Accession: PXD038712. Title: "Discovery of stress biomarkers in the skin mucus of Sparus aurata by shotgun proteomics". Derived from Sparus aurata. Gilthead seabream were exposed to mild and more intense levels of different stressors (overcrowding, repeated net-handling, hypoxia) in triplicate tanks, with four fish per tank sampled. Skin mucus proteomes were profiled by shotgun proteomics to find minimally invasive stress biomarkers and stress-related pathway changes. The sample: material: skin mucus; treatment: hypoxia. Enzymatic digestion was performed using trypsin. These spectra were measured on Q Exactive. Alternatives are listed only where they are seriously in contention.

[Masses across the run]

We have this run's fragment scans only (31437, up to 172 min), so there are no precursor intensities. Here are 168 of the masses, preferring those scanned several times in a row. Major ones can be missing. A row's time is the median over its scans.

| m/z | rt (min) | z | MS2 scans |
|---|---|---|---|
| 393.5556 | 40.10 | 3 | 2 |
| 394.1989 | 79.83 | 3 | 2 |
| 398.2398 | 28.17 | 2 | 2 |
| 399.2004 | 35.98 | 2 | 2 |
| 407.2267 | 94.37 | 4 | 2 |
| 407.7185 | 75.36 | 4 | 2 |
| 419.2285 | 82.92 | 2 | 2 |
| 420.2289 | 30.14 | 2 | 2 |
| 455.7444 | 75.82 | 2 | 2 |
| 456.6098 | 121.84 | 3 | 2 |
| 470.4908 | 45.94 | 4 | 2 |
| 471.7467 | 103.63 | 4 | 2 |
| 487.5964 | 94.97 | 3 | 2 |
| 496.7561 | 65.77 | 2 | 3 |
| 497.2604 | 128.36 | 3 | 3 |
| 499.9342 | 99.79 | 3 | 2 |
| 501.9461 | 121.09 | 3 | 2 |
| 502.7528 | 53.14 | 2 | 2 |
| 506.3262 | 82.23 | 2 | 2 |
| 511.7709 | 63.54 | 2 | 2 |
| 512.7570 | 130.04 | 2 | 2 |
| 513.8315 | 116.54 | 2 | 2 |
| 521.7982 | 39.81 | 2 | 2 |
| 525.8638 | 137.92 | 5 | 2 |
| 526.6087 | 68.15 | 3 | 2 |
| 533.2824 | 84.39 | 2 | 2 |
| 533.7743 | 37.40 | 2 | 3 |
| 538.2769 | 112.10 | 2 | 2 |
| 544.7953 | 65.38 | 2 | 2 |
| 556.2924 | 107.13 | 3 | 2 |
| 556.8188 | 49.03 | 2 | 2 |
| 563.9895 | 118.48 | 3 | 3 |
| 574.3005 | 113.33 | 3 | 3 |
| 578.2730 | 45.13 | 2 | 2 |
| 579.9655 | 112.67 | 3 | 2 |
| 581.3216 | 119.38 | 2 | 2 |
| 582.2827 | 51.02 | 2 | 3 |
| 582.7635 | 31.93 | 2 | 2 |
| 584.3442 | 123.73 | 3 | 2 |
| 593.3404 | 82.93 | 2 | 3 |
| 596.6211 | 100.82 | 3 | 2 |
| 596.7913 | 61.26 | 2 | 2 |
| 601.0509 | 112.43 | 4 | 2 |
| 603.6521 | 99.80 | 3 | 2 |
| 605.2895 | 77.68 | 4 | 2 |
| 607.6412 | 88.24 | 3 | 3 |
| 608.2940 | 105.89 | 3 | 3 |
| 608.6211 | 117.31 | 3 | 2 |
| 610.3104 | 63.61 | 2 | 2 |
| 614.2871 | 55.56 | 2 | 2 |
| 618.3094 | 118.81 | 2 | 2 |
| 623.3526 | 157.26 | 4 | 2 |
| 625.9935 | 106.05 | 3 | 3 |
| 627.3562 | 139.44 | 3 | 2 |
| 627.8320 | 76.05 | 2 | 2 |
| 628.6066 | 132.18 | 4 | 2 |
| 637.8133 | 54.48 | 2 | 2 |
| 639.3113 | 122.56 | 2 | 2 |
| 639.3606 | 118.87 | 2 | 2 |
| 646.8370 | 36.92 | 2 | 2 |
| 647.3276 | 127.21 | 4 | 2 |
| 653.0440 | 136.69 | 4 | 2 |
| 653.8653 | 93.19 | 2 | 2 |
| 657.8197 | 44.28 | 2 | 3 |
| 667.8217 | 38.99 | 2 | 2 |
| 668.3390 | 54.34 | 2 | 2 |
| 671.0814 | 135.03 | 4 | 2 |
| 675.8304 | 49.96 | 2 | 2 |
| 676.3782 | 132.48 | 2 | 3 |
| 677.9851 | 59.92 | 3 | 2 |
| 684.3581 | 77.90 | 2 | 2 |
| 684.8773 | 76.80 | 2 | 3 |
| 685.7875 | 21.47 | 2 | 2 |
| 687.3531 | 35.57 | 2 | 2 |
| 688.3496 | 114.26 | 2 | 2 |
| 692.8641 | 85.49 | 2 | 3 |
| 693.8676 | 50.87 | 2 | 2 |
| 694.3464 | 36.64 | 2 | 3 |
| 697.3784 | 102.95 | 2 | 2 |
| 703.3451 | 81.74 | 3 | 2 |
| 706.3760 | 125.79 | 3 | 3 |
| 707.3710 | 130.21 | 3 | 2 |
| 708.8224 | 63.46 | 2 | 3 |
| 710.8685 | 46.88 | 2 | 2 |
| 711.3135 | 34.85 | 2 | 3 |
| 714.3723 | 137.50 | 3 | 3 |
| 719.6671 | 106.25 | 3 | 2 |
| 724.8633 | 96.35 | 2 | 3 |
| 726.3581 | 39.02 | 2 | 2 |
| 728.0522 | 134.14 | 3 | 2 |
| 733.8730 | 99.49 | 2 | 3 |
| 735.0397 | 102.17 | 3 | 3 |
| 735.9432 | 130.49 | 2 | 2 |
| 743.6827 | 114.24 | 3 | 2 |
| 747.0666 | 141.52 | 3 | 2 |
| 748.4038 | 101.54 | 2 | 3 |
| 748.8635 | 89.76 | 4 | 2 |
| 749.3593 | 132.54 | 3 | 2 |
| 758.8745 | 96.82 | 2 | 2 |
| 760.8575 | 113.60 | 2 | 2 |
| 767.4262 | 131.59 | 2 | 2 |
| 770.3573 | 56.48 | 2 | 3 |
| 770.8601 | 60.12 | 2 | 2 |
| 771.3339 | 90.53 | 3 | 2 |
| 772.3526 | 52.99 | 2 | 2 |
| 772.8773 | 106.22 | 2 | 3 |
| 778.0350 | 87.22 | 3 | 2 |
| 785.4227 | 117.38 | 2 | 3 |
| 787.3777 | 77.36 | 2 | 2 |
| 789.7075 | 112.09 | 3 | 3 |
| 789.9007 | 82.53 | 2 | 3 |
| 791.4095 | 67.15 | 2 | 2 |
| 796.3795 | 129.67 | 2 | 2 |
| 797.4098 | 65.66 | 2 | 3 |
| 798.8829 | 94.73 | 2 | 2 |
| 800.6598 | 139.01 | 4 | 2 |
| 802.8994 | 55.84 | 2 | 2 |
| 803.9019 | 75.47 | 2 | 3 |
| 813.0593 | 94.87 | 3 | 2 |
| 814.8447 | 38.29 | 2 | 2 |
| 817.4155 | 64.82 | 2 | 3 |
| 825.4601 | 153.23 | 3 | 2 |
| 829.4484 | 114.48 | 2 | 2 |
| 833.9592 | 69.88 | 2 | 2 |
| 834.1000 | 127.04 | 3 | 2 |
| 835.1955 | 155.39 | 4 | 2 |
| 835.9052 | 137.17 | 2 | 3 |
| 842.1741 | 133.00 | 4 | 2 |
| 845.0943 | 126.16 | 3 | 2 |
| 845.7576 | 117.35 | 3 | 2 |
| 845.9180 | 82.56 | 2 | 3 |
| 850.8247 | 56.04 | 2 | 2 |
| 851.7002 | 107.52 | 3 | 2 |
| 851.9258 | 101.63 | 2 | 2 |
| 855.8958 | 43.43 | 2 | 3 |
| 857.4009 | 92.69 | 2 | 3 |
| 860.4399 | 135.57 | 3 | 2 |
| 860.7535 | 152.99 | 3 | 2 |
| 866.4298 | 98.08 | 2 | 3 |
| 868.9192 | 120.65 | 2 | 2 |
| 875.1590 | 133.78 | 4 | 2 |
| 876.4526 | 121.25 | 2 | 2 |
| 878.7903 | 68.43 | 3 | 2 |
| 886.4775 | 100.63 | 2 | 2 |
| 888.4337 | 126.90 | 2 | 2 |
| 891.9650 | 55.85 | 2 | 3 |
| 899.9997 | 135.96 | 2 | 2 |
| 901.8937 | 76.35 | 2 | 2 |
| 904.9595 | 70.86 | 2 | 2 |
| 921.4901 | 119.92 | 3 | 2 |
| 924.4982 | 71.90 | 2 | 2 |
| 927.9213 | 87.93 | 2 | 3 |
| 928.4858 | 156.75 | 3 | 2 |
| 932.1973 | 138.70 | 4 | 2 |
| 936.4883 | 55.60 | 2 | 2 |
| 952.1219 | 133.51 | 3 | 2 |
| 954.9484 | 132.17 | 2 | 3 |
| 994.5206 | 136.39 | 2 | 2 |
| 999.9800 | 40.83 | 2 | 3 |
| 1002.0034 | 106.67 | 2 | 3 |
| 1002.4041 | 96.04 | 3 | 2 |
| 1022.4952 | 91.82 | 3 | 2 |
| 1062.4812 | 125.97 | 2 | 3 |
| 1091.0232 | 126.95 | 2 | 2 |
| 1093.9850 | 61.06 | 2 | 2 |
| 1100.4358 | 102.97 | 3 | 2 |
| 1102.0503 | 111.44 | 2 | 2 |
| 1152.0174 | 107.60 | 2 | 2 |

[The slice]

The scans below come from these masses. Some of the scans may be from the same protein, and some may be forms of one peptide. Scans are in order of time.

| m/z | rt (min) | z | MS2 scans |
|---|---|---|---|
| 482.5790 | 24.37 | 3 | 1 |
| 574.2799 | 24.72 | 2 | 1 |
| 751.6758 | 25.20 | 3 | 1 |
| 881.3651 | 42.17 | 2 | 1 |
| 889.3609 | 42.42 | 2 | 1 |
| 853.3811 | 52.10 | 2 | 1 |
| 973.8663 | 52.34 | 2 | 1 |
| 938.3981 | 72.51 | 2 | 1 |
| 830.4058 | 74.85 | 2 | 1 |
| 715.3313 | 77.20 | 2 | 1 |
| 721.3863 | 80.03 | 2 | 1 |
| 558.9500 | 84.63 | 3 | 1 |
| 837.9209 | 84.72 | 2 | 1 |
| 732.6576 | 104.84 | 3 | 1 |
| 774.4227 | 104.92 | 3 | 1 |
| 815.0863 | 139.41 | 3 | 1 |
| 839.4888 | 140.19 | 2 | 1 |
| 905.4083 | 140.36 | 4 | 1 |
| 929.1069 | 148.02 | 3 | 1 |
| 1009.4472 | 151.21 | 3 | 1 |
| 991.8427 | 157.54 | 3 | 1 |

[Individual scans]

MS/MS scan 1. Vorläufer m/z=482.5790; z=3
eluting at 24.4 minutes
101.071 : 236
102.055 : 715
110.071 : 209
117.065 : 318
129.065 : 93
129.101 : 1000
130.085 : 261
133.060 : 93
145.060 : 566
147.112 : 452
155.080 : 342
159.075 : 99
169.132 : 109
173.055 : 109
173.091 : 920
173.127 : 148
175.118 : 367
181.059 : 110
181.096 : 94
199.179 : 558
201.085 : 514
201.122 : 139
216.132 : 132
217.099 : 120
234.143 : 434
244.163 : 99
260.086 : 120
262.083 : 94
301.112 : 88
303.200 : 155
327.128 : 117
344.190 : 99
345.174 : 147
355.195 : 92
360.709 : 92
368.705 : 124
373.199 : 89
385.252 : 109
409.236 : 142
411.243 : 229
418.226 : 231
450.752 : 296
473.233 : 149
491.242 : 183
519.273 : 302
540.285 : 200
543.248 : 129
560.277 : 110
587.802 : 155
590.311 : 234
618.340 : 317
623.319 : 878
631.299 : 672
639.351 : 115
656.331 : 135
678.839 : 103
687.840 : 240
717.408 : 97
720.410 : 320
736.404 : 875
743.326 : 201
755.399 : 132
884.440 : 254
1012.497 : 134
Annotated peaks:
y_1	147.112
y_2	234.143
y_4	491.242
y_5	590.311
y_10^2	587.802
y_11^2	623.319
y_12^2	687.840
b_2	201.085
b_7	743.326
y_1-H2O	129.101
y_1-NH3	130.085
y_2-H2O	216.132
y_3-H2O	344.190
y_3-NH3	345.174
y_4-H2O	473.233
y_12-H2O^2	678.839
a_2	173.091
imm Q	101.071
imm E	102.055
Putative peptide: AEAARDEIVEQSK (99%)
Source protein: Dehydrogenase/reductase (SDR family) member 12 (LOC115591076, A0A671XD08)
Probable co-eluting peptide: SGDGENM[Oxidation]PVEHVR/3 at m/z 481.55, with b_2 145.060, y_1 175.118, b_3 260.086, y_3 411.243, y_4 540.285, y_5 639.351, y_6 736.404

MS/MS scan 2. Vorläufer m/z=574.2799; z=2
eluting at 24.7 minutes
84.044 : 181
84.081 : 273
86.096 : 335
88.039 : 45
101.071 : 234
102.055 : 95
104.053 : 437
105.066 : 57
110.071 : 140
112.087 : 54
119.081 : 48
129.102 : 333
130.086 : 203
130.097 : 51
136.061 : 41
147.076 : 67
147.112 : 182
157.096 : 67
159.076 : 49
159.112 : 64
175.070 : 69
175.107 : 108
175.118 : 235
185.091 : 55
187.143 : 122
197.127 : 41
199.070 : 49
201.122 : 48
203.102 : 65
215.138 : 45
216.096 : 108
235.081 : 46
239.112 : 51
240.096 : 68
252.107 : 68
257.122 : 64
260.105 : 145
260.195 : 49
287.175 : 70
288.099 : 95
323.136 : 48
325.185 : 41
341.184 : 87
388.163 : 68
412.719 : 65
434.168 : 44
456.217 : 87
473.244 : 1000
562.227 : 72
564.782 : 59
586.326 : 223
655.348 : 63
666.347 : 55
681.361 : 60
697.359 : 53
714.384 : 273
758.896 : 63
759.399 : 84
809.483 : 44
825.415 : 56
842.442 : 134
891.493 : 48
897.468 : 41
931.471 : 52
Annotated peaks:
y_1	175.118
y_4	473.244
y_5	586.326
y_6	714.384
y_7	842.442
b_2	175.070
b_4	434.168
b_5	562.227
y_4-NH3	456.217
y_6-NH3	697.359
y_7-NH3	825.415
y_7-H2O^2	412.719
b_3-H2O	288.099
a_2	147.076
int PS-CO	157.096
int PS	185.091
int QQ	257.122
int MQ	260.105
int MQQ	388.163
imm Q-NH3	84.044
imm L/I	86.096
imm Q	101.071
imm M	104.053
imm R-NH3	112.087
Putative peptide: SSMQQIPSNR (99%)
Source protein: Keratin 18b (LOC115584132, A0A671XAV3) (or a close relative)

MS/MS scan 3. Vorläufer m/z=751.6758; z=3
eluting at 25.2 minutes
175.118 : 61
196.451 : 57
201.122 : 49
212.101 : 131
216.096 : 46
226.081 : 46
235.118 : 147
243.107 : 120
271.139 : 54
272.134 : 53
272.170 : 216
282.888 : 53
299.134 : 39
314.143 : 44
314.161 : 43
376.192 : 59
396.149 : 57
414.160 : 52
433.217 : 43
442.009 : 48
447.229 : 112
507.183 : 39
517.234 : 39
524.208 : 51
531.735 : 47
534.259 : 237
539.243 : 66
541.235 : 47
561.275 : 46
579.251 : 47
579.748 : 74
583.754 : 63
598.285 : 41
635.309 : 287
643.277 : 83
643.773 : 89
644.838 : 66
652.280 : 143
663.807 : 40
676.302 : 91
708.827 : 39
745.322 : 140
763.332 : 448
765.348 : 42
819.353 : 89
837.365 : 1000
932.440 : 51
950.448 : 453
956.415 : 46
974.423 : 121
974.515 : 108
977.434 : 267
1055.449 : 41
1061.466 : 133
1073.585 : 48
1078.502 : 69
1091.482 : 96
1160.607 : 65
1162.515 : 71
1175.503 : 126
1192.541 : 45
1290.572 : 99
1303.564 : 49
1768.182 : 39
Annotated peaks:
y_1	175.118
y_3	376.192
y_4	447.229
y_5	534.259
y_6	635.309
y_8	837.365
y_9	950.448
y_10	1078.502
y_11	1192.541
b_2	235.118
b_4	433.217
b_5	561.275
b_6	676.302
b_7	763.332
b_9	974.423
b_10	1061.466
b_11	1175.503
b_12	1303.564
b_12^2	652.280
b_13^2	708.827
y_2-NH3	272.134
y_5-NH3	517.234
y_8-H2O	819.353
y_9-H2O	932.440
b_3-H2O	314.161
b_7-H2O	745.322
b_9-H2O	956.415
b_11-H2O^2	579.251
b_12-H2O^2	643.277
b_12-NH3^2	643.773
int LS	201.122
int PN	212.101
int NQ	243.107
int SPN	299.134
int DSPN	414.160
int PPTQD	539.243
int PNSNQ	541.235
Putative peptide: HPPTQDSPNSNQLSDTSASNR (99%)
Source protein: Receptor-interacting serine/threonine-protein kinase 3-like (LOC115586810, A0A671YB67)

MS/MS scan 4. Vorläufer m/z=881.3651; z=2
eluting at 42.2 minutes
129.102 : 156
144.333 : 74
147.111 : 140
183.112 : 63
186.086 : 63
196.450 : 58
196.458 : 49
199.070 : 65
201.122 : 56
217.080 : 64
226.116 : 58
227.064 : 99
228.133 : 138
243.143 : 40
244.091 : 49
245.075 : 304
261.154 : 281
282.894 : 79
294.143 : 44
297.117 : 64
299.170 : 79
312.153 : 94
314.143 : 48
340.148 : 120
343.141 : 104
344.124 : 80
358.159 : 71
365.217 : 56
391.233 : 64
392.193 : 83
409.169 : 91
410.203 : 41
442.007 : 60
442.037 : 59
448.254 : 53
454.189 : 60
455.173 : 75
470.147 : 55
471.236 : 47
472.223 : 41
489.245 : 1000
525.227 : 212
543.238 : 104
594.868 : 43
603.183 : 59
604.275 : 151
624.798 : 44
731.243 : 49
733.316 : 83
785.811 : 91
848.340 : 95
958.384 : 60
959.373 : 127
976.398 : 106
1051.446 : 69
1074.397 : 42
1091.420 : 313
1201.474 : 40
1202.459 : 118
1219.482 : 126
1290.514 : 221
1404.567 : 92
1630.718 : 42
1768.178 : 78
Annotated peaks:
y_1	147.111
y_2	261.154
y_3	392.193
y_4	489.245
y_5	604.275
y_6	733.316
y_7	848.340
y_8	976.398
y_9	1091.420
y_10	1219.482
y_11	1290.514
y_12	1404.567
b_2	245.075
b_3	358.159
b_5	543.238
y_1-H2O	129.102
y_2-H2O	243.143
y_4-H2O	471.236
y_4-NH3	472.223
y_8-H2O	958.384
y_8-NH3	959.373
y_9-NH3	1074.397
y_10-H2O	1201.474
y_10-NH3	1202.459
b_2-H2O	227.064
b_3-H2O	340.148
b_4-H2O	454.189
b_4-NH3	455.173
b_5-H2O	525.227
a_2	217.080
int NA	186.086
int LN	228.133
int QD	244.091
int LNA	299.170
int NAQ	314.143
int PMN	343.141
int DPM	344.124
Putative peptide: EDLNAQDQDEDPMNK (99%)
Source protein: Eukaryotic translation initiation factor 3 subunit G (EIF3G, A0A671WZM3)

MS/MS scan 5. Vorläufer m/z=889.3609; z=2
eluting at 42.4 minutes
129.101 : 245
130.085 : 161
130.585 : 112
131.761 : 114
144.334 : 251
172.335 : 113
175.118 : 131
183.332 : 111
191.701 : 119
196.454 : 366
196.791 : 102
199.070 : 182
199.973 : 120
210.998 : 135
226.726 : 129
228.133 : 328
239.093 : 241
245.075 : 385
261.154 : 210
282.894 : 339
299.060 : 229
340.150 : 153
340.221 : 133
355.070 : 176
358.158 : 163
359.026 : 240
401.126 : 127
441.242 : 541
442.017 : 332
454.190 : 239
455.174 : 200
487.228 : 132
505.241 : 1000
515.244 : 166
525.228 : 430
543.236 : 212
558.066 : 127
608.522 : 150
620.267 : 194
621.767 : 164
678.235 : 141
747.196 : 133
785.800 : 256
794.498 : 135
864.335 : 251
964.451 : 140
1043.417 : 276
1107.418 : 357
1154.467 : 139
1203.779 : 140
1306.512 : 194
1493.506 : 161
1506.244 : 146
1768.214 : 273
Against scan 4, the neutral mass is about 15.99 Da heavier. Recurring here: scan 4's b_2, b_3, b_5 and y_2. Moved by the same mass: that scan's y_4 to 505.241, y_5 to 620.267, y_7 to 864.335, y_9 to 1107.418, y_11 to 1306.512.
Annotated peaks:
y_2	261.154
y_4	505.241
y_5	620.267
y_7	864.335
y_9	1107.418
y_11	1306.512
b_2	245.075
b_3	358.158
b_5	543.236
y_1-H2O	129.101
y_1-NH3	130.085
y_4-CH4SO	441.242
y_4-H2O	487.228
y_9-CH4SO	1043.417
b_3-H2O	340.150
b_4-H2O	454.190
b_4-NH3	455.174
b_5-H2O	525.228
a_5	515.244
Putative peptide: EDLNAQDQDEDPM[Oxidation]NK (99%)
Source protein: Eukaryotic translation initiation factor 3 subunit G (EIF3G, A0A671WZM3)

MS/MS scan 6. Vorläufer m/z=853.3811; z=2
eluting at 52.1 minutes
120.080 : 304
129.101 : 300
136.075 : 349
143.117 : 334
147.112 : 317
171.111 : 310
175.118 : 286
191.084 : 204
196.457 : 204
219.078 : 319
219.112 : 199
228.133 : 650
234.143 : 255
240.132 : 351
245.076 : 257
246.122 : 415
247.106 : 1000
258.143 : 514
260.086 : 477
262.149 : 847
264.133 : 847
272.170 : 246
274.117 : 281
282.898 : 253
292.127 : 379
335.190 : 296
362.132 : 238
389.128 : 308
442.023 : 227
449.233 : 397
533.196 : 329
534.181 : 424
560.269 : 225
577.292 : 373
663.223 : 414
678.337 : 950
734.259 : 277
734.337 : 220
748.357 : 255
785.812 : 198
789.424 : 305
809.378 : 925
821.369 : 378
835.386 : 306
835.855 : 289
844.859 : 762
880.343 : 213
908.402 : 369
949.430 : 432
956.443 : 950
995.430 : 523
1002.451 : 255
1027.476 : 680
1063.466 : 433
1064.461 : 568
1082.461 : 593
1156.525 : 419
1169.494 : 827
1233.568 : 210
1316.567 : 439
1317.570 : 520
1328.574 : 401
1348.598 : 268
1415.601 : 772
Annotated peaks:
y_1	175.118
y_2	272.170
y_5	560.269
y_7	734.337
y_8	821.369
y_9	908.402
y_10	995.430
y_11	1082.461
y_12	1169.494
y_13	1316.567
b_2	171.111
b_3	258.143
y_11-H2O	1064.461
b_3-H2O	240.132
a_2	143.117
imm F	120.080
y_13 iso1	1317.570
Putative peptide: GISMFSSSSSSSSSNPR as its M+1 isotope (99%)
Source protein: Pyrroline-5-carboxylate reductase (pycr1a, A0A671YRW2)

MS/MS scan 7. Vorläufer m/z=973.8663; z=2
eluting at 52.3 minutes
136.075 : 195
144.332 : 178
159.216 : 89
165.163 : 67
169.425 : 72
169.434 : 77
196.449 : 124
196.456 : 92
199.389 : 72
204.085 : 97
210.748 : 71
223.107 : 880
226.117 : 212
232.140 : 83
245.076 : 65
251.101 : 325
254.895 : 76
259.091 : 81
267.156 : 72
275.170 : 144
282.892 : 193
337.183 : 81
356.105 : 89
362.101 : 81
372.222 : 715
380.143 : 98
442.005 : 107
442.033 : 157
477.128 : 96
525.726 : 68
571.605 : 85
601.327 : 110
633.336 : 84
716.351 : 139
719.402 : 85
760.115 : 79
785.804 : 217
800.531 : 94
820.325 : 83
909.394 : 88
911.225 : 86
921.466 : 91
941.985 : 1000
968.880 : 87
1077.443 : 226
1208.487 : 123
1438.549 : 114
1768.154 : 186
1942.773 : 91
Annotated peaks:
y_2	275.170
y_3	372.222
y_5	601.327
y_6	716.351
y_9	1077.443
y_10	1208.487
y_12	1438.549
b_2	251.101
b_3	380.143
a_2	223.107
int DDM	362.101
int DDMD	477.128
imm Y	136.075
Putative peptide: SYEEDDMDDMDTQPQK (99%)
Source protein: Mini-chromosome maintenance complex-binding protein (MCMBP, A0A671XTQ0)

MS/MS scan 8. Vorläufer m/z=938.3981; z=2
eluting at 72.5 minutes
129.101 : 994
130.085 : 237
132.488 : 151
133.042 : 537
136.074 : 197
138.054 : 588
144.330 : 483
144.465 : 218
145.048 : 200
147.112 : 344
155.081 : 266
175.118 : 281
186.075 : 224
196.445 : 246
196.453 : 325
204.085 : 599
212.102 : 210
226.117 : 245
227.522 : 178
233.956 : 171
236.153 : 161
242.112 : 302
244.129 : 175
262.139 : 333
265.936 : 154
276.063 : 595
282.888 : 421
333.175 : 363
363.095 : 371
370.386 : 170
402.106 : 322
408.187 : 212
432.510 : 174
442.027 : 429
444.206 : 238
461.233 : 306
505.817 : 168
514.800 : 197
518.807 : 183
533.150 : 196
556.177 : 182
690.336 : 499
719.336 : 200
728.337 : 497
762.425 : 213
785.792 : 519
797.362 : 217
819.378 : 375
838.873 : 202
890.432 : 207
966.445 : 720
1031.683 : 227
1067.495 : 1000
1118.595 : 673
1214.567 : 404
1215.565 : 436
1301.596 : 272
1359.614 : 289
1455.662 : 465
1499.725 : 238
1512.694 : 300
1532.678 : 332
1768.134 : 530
Annotated peaks: none
Putative peptide: not identified
A peptide near this m/z would explain some peaks: C[Carbamidomethyl]DSGPGSFTFETQQADK/2 at m/z 937.90, with y_1 147.112, y_2 262.139, b_2 276.063, y_3 333.175, b_3 363.095, y_4 461.233, y_9 1067.495, y_10 1214.567, y_11 1301.596, y_14 1512.694

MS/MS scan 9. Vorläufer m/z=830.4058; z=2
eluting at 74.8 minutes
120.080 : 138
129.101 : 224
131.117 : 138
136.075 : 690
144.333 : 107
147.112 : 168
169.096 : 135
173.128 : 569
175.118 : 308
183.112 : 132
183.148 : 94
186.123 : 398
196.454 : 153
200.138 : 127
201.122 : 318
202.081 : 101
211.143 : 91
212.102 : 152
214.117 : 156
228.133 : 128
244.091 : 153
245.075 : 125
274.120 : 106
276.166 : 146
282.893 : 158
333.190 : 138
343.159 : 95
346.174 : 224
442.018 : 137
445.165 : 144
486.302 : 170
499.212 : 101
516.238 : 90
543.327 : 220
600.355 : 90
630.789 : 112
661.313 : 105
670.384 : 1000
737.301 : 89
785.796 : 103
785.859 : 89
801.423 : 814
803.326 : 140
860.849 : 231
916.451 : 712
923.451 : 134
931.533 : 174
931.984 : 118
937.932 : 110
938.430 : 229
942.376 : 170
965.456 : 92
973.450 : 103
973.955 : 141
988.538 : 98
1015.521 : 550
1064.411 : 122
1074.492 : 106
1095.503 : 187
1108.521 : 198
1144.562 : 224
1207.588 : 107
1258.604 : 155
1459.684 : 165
Annotated peaks:
y_1	175.118
y_2	276.166
y_4	486.302
y_6	670.384
y_7	801.423
y_8	916.451
y_9	1015.521
y_10	1144.562
y_11	1258.604
y_13	1459.684
b_2	201.122
b_5	516.238
b_2-H2O	183.112
b_5-NH3	499.212
a_2	173.128
int PI-CO	183.148
int SN	202.081
int PI	211.143
int NE	244.091
int NEV	343.159
int SNNE	445.165
Putative peptide: SISNNEVDMPSPITR (99%)
Source protein: Receptor-interacting serine/threonine-protein kinase 3-like (LOC115586810, A0A671YB67)

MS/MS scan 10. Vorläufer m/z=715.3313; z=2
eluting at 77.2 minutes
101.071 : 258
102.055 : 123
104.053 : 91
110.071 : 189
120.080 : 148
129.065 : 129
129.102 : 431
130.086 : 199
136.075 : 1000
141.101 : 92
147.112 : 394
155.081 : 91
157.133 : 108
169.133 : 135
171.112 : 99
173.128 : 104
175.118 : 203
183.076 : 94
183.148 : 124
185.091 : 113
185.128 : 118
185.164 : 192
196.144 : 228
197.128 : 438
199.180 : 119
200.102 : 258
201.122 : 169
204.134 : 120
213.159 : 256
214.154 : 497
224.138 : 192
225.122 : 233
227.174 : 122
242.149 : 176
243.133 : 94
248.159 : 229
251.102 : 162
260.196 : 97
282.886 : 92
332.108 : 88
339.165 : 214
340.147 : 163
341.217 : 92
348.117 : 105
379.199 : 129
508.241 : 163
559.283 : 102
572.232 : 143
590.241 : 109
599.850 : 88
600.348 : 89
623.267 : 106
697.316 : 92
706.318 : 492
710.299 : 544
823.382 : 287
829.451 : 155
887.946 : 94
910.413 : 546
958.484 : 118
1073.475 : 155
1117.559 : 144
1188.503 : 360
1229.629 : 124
Annotated peaks:
y_1	147.112
y_2	248.159
y_3	379.199
y_4	508.241
y_5	623.267
y_6	710.299
y_7	823.382
y_8	910.413
y_9	1073.475
y_10	1188.503
b_2	242.149
y_1-H2O	129.102
y_1-NH3	130.086
b_2-H2O	224.138
b_2-NH3	225.122
b_3-H2O	339.165
b_3-NH3	340.147
b_5-NH3	590.241
a_1	101.071
a_2	214.154
parent-H2O^2	706.318
int SI-CO	173.128
int SI	201.122
int YS	251.102
int SDE	332.108
imm E	102.055
imm M	104.053
imm Y	136.075
Putative peptide: QLDYSISDEMTK (99%)
Source protein: Mini-chromosome maintenance complex-binding protein (MCMBP, A0A671XTQ0)

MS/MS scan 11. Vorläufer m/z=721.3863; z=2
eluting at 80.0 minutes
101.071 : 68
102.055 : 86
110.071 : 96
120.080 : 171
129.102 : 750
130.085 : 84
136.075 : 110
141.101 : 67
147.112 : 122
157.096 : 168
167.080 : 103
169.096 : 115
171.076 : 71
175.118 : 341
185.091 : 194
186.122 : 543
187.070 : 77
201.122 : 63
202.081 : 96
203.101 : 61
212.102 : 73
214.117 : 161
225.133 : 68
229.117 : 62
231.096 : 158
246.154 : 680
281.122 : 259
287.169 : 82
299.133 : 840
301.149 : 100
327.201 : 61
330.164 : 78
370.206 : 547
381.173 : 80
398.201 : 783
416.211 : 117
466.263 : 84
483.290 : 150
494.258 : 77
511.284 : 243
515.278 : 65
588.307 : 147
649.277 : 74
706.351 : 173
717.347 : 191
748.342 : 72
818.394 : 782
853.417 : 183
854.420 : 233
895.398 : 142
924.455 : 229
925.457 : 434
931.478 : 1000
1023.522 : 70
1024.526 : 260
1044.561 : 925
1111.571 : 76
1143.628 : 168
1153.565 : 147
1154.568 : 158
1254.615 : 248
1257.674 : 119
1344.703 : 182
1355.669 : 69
Annotated peaks:
y_1	175.118
y_2	246.154
y_5	588.307
y_6	717.347
y_7	818.394
y_8	931.478
y_9	1044.561
y_10	1143.628
y_11	1257.674
y_12	1344.703
b_2	185.091
b_3	299.133
b_4	398.201
b_5	511.284
b_2-H2O	167.080
b_3-H2O	281.122
b_4-NH3	381.173
b_5-NH3	494.258
a_2	157.096
a_4	370.206
a_5	483.290
int NV-CO	186.122
int DA	187.070
int LD-CO	201.122
int SN	202.081
int TE-CO	203.101
int NV	214.117
int LD	229.117
int TE	231.096
int SNV	301.149
int NVL	327.201
imm E	102.055
Putative peptide: PSNVLLTENLDAR (99%)
Source protein: Receptor-interacting serine/threonine-protein kinase 3-like (LOC115586810, A0A671YB67)

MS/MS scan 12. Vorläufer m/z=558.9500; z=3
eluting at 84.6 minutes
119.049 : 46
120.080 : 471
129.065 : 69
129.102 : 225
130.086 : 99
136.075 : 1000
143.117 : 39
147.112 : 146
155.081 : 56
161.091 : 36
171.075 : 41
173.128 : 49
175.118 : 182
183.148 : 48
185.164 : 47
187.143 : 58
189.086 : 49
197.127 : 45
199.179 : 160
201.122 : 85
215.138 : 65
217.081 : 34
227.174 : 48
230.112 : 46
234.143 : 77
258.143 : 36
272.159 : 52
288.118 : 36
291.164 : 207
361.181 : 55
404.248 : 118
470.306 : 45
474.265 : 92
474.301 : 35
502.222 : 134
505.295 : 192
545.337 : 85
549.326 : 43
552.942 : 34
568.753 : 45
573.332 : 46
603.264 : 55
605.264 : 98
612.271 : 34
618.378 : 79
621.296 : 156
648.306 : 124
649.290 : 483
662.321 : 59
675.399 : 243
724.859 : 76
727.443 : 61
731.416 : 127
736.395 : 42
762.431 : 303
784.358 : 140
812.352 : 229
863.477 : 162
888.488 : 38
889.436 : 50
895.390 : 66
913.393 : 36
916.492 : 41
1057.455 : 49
Annotated peaks:
y_1	147.112
y_2	234.143
y_3	291.164
y_4	404.248
y_5	505.295
y_6	618.378
y_7	675.399
y_8	762.431
y_9	863.477
b_4	502.222
b_5	649.290
b_6	812.352
b_7	913.393
b_9	1057.455
y_1-H2O	129.102
y_1-NH3	130.086
b_7-H2O	895.390
a_5	621.296
a_6	784.358
parent-H2O^3	552.942
int TS-CO	161.091
int TS-H2O	171.075
int LT-CO	187.143
int TS	189.086
int LT-H2O	197.127
int LT	215.138
int SGL	258.143
int GLT	272.159
imm F	120.080
imm Y	136.075
Putative peptide: DRETFYTSGLTLGSK (99%)
Source protein: Profilin (PFN2, A0A671ULP2)

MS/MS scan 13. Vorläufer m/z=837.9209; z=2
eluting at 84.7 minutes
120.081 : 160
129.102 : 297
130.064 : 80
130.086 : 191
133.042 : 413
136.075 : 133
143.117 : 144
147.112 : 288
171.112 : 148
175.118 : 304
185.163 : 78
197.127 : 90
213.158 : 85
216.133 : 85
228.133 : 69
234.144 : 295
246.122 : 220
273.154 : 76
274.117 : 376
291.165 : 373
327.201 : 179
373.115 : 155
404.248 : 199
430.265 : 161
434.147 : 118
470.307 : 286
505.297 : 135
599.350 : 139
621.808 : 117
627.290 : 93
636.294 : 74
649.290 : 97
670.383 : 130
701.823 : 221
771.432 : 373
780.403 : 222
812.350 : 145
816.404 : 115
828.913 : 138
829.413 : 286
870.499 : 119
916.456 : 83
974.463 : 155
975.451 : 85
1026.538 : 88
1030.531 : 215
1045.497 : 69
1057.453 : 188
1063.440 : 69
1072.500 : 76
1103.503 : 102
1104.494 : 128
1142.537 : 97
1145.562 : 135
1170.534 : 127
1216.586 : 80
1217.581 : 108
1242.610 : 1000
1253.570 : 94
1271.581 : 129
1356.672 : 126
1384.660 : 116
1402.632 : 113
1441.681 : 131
The same neutral mass as scan 12, in a different charge state and at about the same time. Recurring here: that scan's b_5, b_6, b_9, y_1, y_2, y_3, y_4 and y_5.
Annotated peaks:
y_1	147.112
y_2	234.144
y_3	291.165
y_4	404.248
y_5	505.297
y_10	1026.538
y_14^2	780.403
b_5	649.290
b_6	812.350
b_9	1057.453
b_10	1170.534
b_11	1271.581
b_11^2	636.294
b_12	1384.660
b_13	1441.681
y_1-H2O	129.102
y_1-NH3	130.086
y_2-H2O	216.133
y_3-H2O	273.154
b_11-H2O	1253.570
b_11-H2O^2	627.290
a_10	1142.537
a_12	1356.672
parent-H2O^2	828.913
imm F	120.081
imm Y	136.075
Putative peptide: DRETFYTSGLTLGSK (99%)
Source protein: Profilin (PFN2, A0A671ULP2)
Probable co-eluting peptide: SWC[Carbamidomethyl]PDC[Carbamidomethyl]VTAEPVVR/2 at m/z 838.38, with y_1 175.118, b_2 274.117, b_3 434.147, y_4 470.307, y_5 599.350, y_6 670.383, y_7 771.432, y_8 870.499, y_9 1030.531, y_11 1242.610, y_12 1402.632

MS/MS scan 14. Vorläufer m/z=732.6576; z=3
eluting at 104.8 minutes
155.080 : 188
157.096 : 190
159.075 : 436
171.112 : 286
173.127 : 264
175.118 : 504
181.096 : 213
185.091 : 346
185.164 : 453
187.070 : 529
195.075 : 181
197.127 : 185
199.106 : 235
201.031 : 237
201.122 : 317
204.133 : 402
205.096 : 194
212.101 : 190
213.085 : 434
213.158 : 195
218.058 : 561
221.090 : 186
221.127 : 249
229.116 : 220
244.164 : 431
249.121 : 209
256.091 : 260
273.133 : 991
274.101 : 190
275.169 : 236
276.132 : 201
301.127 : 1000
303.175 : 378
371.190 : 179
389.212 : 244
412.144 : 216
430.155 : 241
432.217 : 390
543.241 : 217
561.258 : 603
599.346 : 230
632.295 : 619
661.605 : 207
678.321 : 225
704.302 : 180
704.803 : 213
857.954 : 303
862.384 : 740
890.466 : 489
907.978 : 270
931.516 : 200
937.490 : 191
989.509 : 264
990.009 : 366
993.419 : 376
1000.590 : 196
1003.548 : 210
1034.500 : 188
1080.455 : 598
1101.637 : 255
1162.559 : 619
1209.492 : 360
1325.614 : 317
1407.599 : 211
Annotated peaks:
y_1	175.118
y_2	303.175
y_3	432.217
y_5	632.295
y_7	862.384
y_8	993.419
y_9	1080.455
y_10	1209.492
y_12	1407.599
y_12^2	704.302
b_2	187.070
b_3	274.101
b_3-H2O	256.091
b_5-H2O	430.155
b_6-H2O	543.241
a_2	159.075
y_12^2 iso1	704.803
Putative peptide: DASSSILDPTESMETAEEQR (99%)
Source protein: Mini-chromosome maintenance complex-binding protein (MCMBP, A0A671XTQ0)

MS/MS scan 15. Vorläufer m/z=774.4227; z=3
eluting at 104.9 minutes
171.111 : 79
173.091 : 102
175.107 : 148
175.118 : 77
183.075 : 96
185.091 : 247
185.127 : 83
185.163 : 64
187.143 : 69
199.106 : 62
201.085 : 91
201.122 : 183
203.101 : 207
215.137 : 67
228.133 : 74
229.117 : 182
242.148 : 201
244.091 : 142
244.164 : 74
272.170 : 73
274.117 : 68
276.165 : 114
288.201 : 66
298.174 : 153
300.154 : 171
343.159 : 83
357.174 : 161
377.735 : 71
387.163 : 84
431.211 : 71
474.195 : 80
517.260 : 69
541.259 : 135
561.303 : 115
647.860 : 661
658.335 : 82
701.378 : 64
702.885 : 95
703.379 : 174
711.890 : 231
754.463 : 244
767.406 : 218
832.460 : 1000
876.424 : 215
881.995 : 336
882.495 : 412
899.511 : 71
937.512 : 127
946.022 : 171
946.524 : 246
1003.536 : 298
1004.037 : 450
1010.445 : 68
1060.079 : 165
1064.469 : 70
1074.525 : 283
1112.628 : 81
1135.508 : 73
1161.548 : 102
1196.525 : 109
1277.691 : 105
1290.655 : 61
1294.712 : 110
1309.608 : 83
Annotated peaks:
y_1	175.118
y_2	272.170
y_7	754.463
y_7^2	377.735
y_13	1294.712
y_13^2	647.860
y_14^2	711.890
y_16^2	832.460
y_17^2	881.995
y_18^2	946.022
y_19^2	1003.536
y_20^2	1060.079
b_2	203.101
b_4	431.211
b_6	658.335
y_13-NH3	1277.691
y_14-H2O^2	702.885
y_14-NH3^2	703.379
y_15-NH3^2	767.406
y_18-NH3^2	937.512
b_2-H2O	185.091
b_3-H2O	298.174
b_5-H2O	541.259
a_2	175.107
int AV	171.111
int TA	173.091
int TL-CO	187.143
int VT	201.122
int TL	215.137
int QV	228.133
int LD	229.117
int LQ	242.148
int DQ	244.091
int DQV	343.159
int LDQ	357.174
y_17^2 iso1	882.495
y_18^2 iso1	946.524
y_19^2 iso1	1004.037
Putative peptide: TTLDQVLQQPGVTADAVGVRPR (90%)
Source protein: Pyrroline-5-carboxylate reductase (pycr1a, A0A671YRW2)

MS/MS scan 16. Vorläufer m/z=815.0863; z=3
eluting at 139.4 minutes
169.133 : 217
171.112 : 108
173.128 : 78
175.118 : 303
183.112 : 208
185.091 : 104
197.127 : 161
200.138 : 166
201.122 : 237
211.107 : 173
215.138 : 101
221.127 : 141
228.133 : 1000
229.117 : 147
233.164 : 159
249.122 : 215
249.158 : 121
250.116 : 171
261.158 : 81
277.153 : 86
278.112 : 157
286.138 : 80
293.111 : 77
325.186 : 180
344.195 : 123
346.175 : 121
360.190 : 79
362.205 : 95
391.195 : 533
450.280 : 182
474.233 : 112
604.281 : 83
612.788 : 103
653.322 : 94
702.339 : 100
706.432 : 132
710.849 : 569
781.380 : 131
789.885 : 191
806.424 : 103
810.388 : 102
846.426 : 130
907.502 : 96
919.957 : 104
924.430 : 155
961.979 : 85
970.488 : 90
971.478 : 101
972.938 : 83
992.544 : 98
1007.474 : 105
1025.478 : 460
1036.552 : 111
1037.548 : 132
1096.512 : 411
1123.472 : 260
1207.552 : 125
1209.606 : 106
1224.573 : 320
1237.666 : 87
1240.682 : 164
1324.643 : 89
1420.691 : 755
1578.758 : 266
Annotated peaks:
y_1	175.118
y_3	450.280
y_6	810.388
y_7	924.430
y_8	1025.478
y_9	1096.512
y_10	1224.573
y_10^2	612.788
y_12	1420.691
y_12^2	710.849
y_14	1578.758
y_14^2	789.885
y_15^2	846.426
y_16^2	919.957
y_17^2	970.488
b_2	228.133
b_3	391.195
y_8-H2O	1007.474
y_10-NH3	1207.552
y_10-NH3^2	604.281
y_11-H2O^2	653.322
y_12-NH3^2	702.339
b_2-NH3	211.107
a_2	200.138
int PV-CO	169.133
int IG	171.112
int PV	197.127
int LT	215.138
int TF-CO	221.127
int FI-CO	233.164
int TF	249.122
int YL-CO	249.158
int NY-CO	250.116
int FI	261.158
int YL	277.153
int NY	278.112
int PVQ	325.186
int LTF-H2O	344.195
int LTF	362.205
Putative peptide: INYLTFIGTPVQATNMNDFKR (99%)
Source protein: Thioredoxin-like 1 (TXNL1, A0A671V7N9)

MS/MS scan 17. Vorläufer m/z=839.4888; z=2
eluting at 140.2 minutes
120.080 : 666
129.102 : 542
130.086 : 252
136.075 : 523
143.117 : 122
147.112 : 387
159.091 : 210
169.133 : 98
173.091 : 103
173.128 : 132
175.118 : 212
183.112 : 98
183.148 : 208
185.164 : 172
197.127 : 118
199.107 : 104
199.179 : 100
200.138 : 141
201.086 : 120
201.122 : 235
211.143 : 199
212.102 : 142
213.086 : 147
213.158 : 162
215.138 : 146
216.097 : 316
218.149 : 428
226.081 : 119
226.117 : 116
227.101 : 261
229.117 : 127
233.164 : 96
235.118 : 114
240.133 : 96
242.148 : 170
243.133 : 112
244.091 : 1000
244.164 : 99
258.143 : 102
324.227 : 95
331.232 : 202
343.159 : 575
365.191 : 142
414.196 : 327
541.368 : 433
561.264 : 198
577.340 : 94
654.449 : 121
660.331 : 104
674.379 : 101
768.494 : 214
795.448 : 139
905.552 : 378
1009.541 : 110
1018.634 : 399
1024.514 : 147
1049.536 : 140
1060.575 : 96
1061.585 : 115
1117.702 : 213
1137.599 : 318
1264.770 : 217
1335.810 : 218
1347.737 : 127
Annotated peaks:
y_1	147.112
y_2	218.149
y_3	331.232
y_5	541.368
y_6	654.449
y_7	768.494
y_8	905.552
y_9	1018.634
y_10	1117.702
y_11	1264.770
y_12	1335.810
b_2	244.091
b_3	343.159
b_4	414.196
b_5	561.264
b_6	660.331
b_9	1024.514
b_10	1137.599
b_12	1347.737
y_1-H2O	129.102
y_1-NH3	130.086
y_2-H2O	200.138
y_2-NH3	201.122
b_2-H2O	226.081
a_2	216.097
int LP-CO	183.148
int VI-CO	185.164
int LP	211.143
int VI	213.158
int EV	229.117
int LPI	324.227
int IHN	365.191
imm F	120.080
Putative peptide: NEVAFVIHNLPIIAK (99%)
Source protein: selenide, water dikinase (SEPHS2, A0A671TV49)

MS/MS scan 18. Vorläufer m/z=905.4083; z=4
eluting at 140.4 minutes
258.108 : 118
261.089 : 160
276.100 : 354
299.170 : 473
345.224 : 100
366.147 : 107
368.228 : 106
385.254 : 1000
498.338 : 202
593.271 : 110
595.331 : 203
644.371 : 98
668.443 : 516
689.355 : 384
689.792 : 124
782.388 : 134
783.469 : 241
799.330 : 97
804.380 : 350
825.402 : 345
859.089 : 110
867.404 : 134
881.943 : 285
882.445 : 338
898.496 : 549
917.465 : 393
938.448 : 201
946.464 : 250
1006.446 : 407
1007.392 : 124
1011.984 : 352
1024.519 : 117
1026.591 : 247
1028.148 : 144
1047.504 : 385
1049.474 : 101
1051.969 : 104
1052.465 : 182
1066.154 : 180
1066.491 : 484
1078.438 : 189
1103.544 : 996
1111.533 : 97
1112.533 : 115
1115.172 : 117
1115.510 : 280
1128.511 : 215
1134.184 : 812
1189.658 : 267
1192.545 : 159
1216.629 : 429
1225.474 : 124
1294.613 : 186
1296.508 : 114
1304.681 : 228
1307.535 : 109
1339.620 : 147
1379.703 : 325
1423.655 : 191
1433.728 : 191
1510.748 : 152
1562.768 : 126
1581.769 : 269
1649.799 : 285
Annotated peaks:
y_3	385.254
y_4	498.338
y_6	668.443
y_7	783.469
y_8	898.496
y_9	1026.591
y_10	1189.658
y_10^2	595.331
y_11	1304.681
y_12	1433.728
y_13	1562.768
y_14	1649.799
y_14^2	825.402
y_15^2	881.943
y_16^2	946.464
y_17^2	1011.984
y_18^2	1047.504
y_19^2	1111.533
y_28^3	1066.154
y_29^3	1115.172
y_30^3	1134.184
b_3	276.100
b_11	1225.474
b_12	1296.508
y_3-NH3	368.228
int ME	261.089
y_15^2 iso1	882.445
y_28^3 iso1	1066.491
y_29^3 iso1	1115.510
Putative peptide: SMGFDDAERSEATQAMELSEEDYKDDGLIPLR (99%)
Source protein: Thioredoxin-like 1 (TXNL1, A0A671V7N9)

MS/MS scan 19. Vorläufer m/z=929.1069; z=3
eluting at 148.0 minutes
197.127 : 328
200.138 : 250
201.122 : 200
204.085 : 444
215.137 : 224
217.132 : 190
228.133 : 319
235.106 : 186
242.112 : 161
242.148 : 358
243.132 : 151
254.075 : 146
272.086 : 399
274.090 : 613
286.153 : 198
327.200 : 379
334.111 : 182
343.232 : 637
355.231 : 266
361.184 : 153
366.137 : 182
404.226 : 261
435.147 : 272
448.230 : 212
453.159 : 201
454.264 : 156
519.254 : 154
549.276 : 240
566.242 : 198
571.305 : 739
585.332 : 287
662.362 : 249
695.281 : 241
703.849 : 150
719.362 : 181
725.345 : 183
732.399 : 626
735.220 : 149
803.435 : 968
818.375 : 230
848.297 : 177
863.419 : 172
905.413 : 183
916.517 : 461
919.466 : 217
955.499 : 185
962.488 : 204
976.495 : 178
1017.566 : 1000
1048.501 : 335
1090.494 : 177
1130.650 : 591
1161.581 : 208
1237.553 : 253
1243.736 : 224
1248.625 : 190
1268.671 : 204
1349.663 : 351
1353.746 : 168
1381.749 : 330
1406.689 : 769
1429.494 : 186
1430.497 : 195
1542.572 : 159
Annotated peaks:
y_3	343.232
y_5	585.332
y_6	732.399
y_7	803.435
y_8	916.517
y_9	1017.566
y_10	1130.650
y_11	1243.736
b_4	453.159
b_5	566.242
b_6	695.281
b_12	1429.494
b_13	1542.572
y_4-NH3	454.264
b_3-H2O	272.086
b_4-H2O	435.147
int QLL	355.231
b_12 iso1	1430.497
Putative peptide: DSSYLESDC[Carbamidomethyl]DEQLLITIAFNQPVK (90%)
Source protein: Thioredoxin-like 1 (TXNL1, A0A671V7N9)

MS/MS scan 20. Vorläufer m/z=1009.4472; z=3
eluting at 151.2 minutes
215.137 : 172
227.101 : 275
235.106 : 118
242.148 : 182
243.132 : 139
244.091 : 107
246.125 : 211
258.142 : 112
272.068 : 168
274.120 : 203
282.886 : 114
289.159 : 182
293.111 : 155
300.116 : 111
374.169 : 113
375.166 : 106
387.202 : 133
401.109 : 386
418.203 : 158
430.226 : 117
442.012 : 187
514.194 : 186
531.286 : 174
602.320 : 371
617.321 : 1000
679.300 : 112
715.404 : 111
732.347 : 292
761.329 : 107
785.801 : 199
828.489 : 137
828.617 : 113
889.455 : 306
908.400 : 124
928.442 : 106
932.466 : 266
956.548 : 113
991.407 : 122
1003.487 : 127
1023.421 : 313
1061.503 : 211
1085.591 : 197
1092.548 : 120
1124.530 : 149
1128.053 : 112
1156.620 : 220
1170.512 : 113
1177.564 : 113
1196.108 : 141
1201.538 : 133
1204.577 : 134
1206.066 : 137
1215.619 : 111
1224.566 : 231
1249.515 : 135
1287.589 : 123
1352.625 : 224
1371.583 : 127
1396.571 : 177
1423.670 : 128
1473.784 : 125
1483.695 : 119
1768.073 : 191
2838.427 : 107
Annotated peaks:
y_6	617.321
y_7	732.347
y_9	932.466
y_10	1061.503
y_11	1224.566
y_13	1352.625
b_2	274.120
b_3	387.202
b_6	761.329
b_7	908.400
b_8	1023.421
b_10	1249.515
b_11	1396.571
a_2	246.125
int DPS	300.116
int PEF	374.169
Putative peptide: C[Carbamidomethyl]LIQDMFDPEFFMGAYETVDPSTNAK (99%)
Source protein: Mini-chromosome maintenance complex-binding protein (MCMBP, A0A671XTQ0)

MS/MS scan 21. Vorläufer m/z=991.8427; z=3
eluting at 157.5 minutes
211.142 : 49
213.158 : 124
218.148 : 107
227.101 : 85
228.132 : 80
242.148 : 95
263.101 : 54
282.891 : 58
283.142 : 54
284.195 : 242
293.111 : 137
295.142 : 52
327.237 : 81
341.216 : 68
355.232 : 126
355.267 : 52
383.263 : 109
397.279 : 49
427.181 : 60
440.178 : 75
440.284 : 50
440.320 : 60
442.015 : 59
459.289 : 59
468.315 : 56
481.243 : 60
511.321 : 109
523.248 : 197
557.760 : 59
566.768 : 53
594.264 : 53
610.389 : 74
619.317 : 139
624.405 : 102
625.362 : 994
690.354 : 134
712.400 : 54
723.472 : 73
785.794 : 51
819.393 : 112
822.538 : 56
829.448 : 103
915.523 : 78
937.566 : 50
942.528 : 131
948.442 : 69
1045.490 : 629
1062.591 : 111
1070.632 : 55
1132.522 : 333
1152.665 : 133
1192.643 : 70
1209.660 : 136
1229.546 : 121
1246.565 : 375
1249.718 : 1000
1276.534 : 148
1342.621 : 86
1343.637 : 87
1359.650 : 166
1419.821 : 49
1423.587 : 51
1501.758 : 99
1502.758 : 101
Annotated peaks:
y_2	218.148
y_4	459.289
y_5	619.317
y_6	690.354
y_7	819.393
y_8	948.442
y_9	1045.490
y_9^2	523.248
y_10	1132.522
y_10^2	566.768
y_11	1246.565
y_12	1359.650
b_3	284.195
b_4	355.232
b_5	468.315
b_9	915.523
b_10	1062.591
b_11	1209.660
b_13	1501.758
y_10-H2O^2	557.760
y_11-NH3	1229.546
y_12-NH3	1342.621
b_7-NH3	712.400
a_4	327.237
a_5	440.320
int PE	227.101
int LN	228.132
int QL	242.148
int YE	293.111
int FF	295.142
int ILN	341.216
int PEEA	427.181
int FYE	440.178
int FSVF	481.243
b_13 iso1	1502.758
Putative peptide: LGLALNFSVFFYEILNSPEEAC[Carbamidomethyl]QLAK (99%)
Source protein: Tyrosine 3-monooxygenase/tryptophan 5-monooxygenase activation protein, beta polypeptide like (LOC115567184, A0A671V5M6)
Probable co-eluting peptide: IVAVIGAVVDVQFDEGLPPILNALEVAGR/3 at m/z 992.23, with b_2 213.158, b_4 383.263, b_7 624.405, b_8 723.472, b_9 822.538, y_8 829.448, b_10 937.566, y_9 942.528, y_11 1152.665, y_12 1249.718, y_14 1419.821

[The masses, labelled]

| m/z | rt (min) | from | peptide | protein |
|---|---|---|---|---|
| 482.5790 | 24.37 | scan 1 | AEAARDEIVEQSK | Dehydrogenase/reductase (SDR family) member 12 (A0A671XD08) |
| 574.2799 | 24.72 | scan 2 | SSMQQIPSNR | Keratin 18b (A0A671XAV3) (or a close relative) |
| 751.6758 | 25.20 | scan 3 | HPPTQDSPNSNQLSDTSASNR | Receptor-interacting serine/threonine-protein kinase 3-like (A0A671YB67) |
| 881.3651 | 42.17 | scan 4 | EDLNAQDQDEDPMNK | EIF3G |
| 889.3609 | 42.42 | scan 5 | EDLNAQDQDEDPM[Oxidation]NK | EIF3G |
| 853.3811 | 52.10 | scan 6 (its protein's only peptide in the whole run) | GISMFSSSSSSSSSNPR as its M+1 isotope | pycr1a (rests on one peptide) |
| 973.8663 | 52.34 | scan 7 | SYEEDDMDDMDTQPQK | MCMBP |
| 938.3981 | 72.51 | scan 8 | unknown | - |
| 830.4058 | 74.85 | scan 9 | SISNNEVDMPSPITR | Receptor-interacting serine/threonine-protein kinase 3-like (A0A671YB67) |
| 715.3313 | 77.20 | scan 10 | QLDYSISDEMTK | MCMBP |
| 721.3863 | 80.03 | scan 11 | PSNVLLTENLDAR | Receptor-interacting serine/threonine-protein kinase 3-like (A0A671YB67) |
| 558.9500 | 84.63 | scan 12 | DRETFYTSGLTLGSK | PFN2 |
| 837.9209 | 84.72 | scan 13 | DRETFYTSGLTLGSK | PFN2 |
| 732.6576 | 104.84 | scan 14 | DASSSILDPTESMETAEEQR | MCMBP |
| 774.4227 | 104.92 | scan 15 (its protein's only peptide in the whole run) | TTLDQVLQQPGVTADAVGVRPR | pycr1a (rests on one peptide) |
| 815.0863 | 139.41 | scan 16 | INYLTFIGTPVQATNMNDFKR | TXNL1 |
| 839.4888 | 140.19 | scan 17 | NEVAFVIHNLPIIAK | SEPHS2 |
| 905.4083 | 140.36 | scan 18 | SMGFDDAERSEATQAMELSEEDYKDDGLIPLR | TXNL1 |
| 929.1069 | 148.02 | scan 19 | DSSYLESDC[Carbamidomethyl]DEQLLITIAFNQPVK | TXNL1 |
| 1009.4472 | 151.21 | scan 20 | C[Carbamidomethyl]LIQDMFDPEFFMGAYETVDPSTNAK | MCMBP |
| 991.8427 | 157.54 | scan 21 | LGLALNFSVFFYEILNSPEEAC[Carbamidomethyl]QLAK | Tyrosine 3-monooxygenase/tryptophan 5-monooxygenase activation protein, beta polypeptide like (A0A671V5M6) |

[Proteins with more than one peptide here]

- Scans 3, 9 and 11: 3 peptides of Receptor-interacting serine/threonine-protein kinase 3-like (LOC115586810, A0A671YB67). These scans cover residues 143-155, 344-364 and 419-433 of its 545 residues.
- Scans 6 and 15: 2 peptides of Pyrroline-5-carboxylate reductase (pycr1a, A0A671YRW2). These scans cover residues 298-336 of its 340 residues.
- Scans 7, 10, 14 and 20: 4 peptides of Mini-chromosome maintenance complex-binding protein (MCMBP, A0A671XTQ0). These scans cover residues 72-97, 165-180, 269-288 and 551-562 of its 633 residues.
- Scans 16, 18 and 19: 3 peptides of Thioredoxin-like 1 (TXNL1, A0A671V7N9). These scans cover residues 153-176, 203-234 and 260-280 of its 337 residues.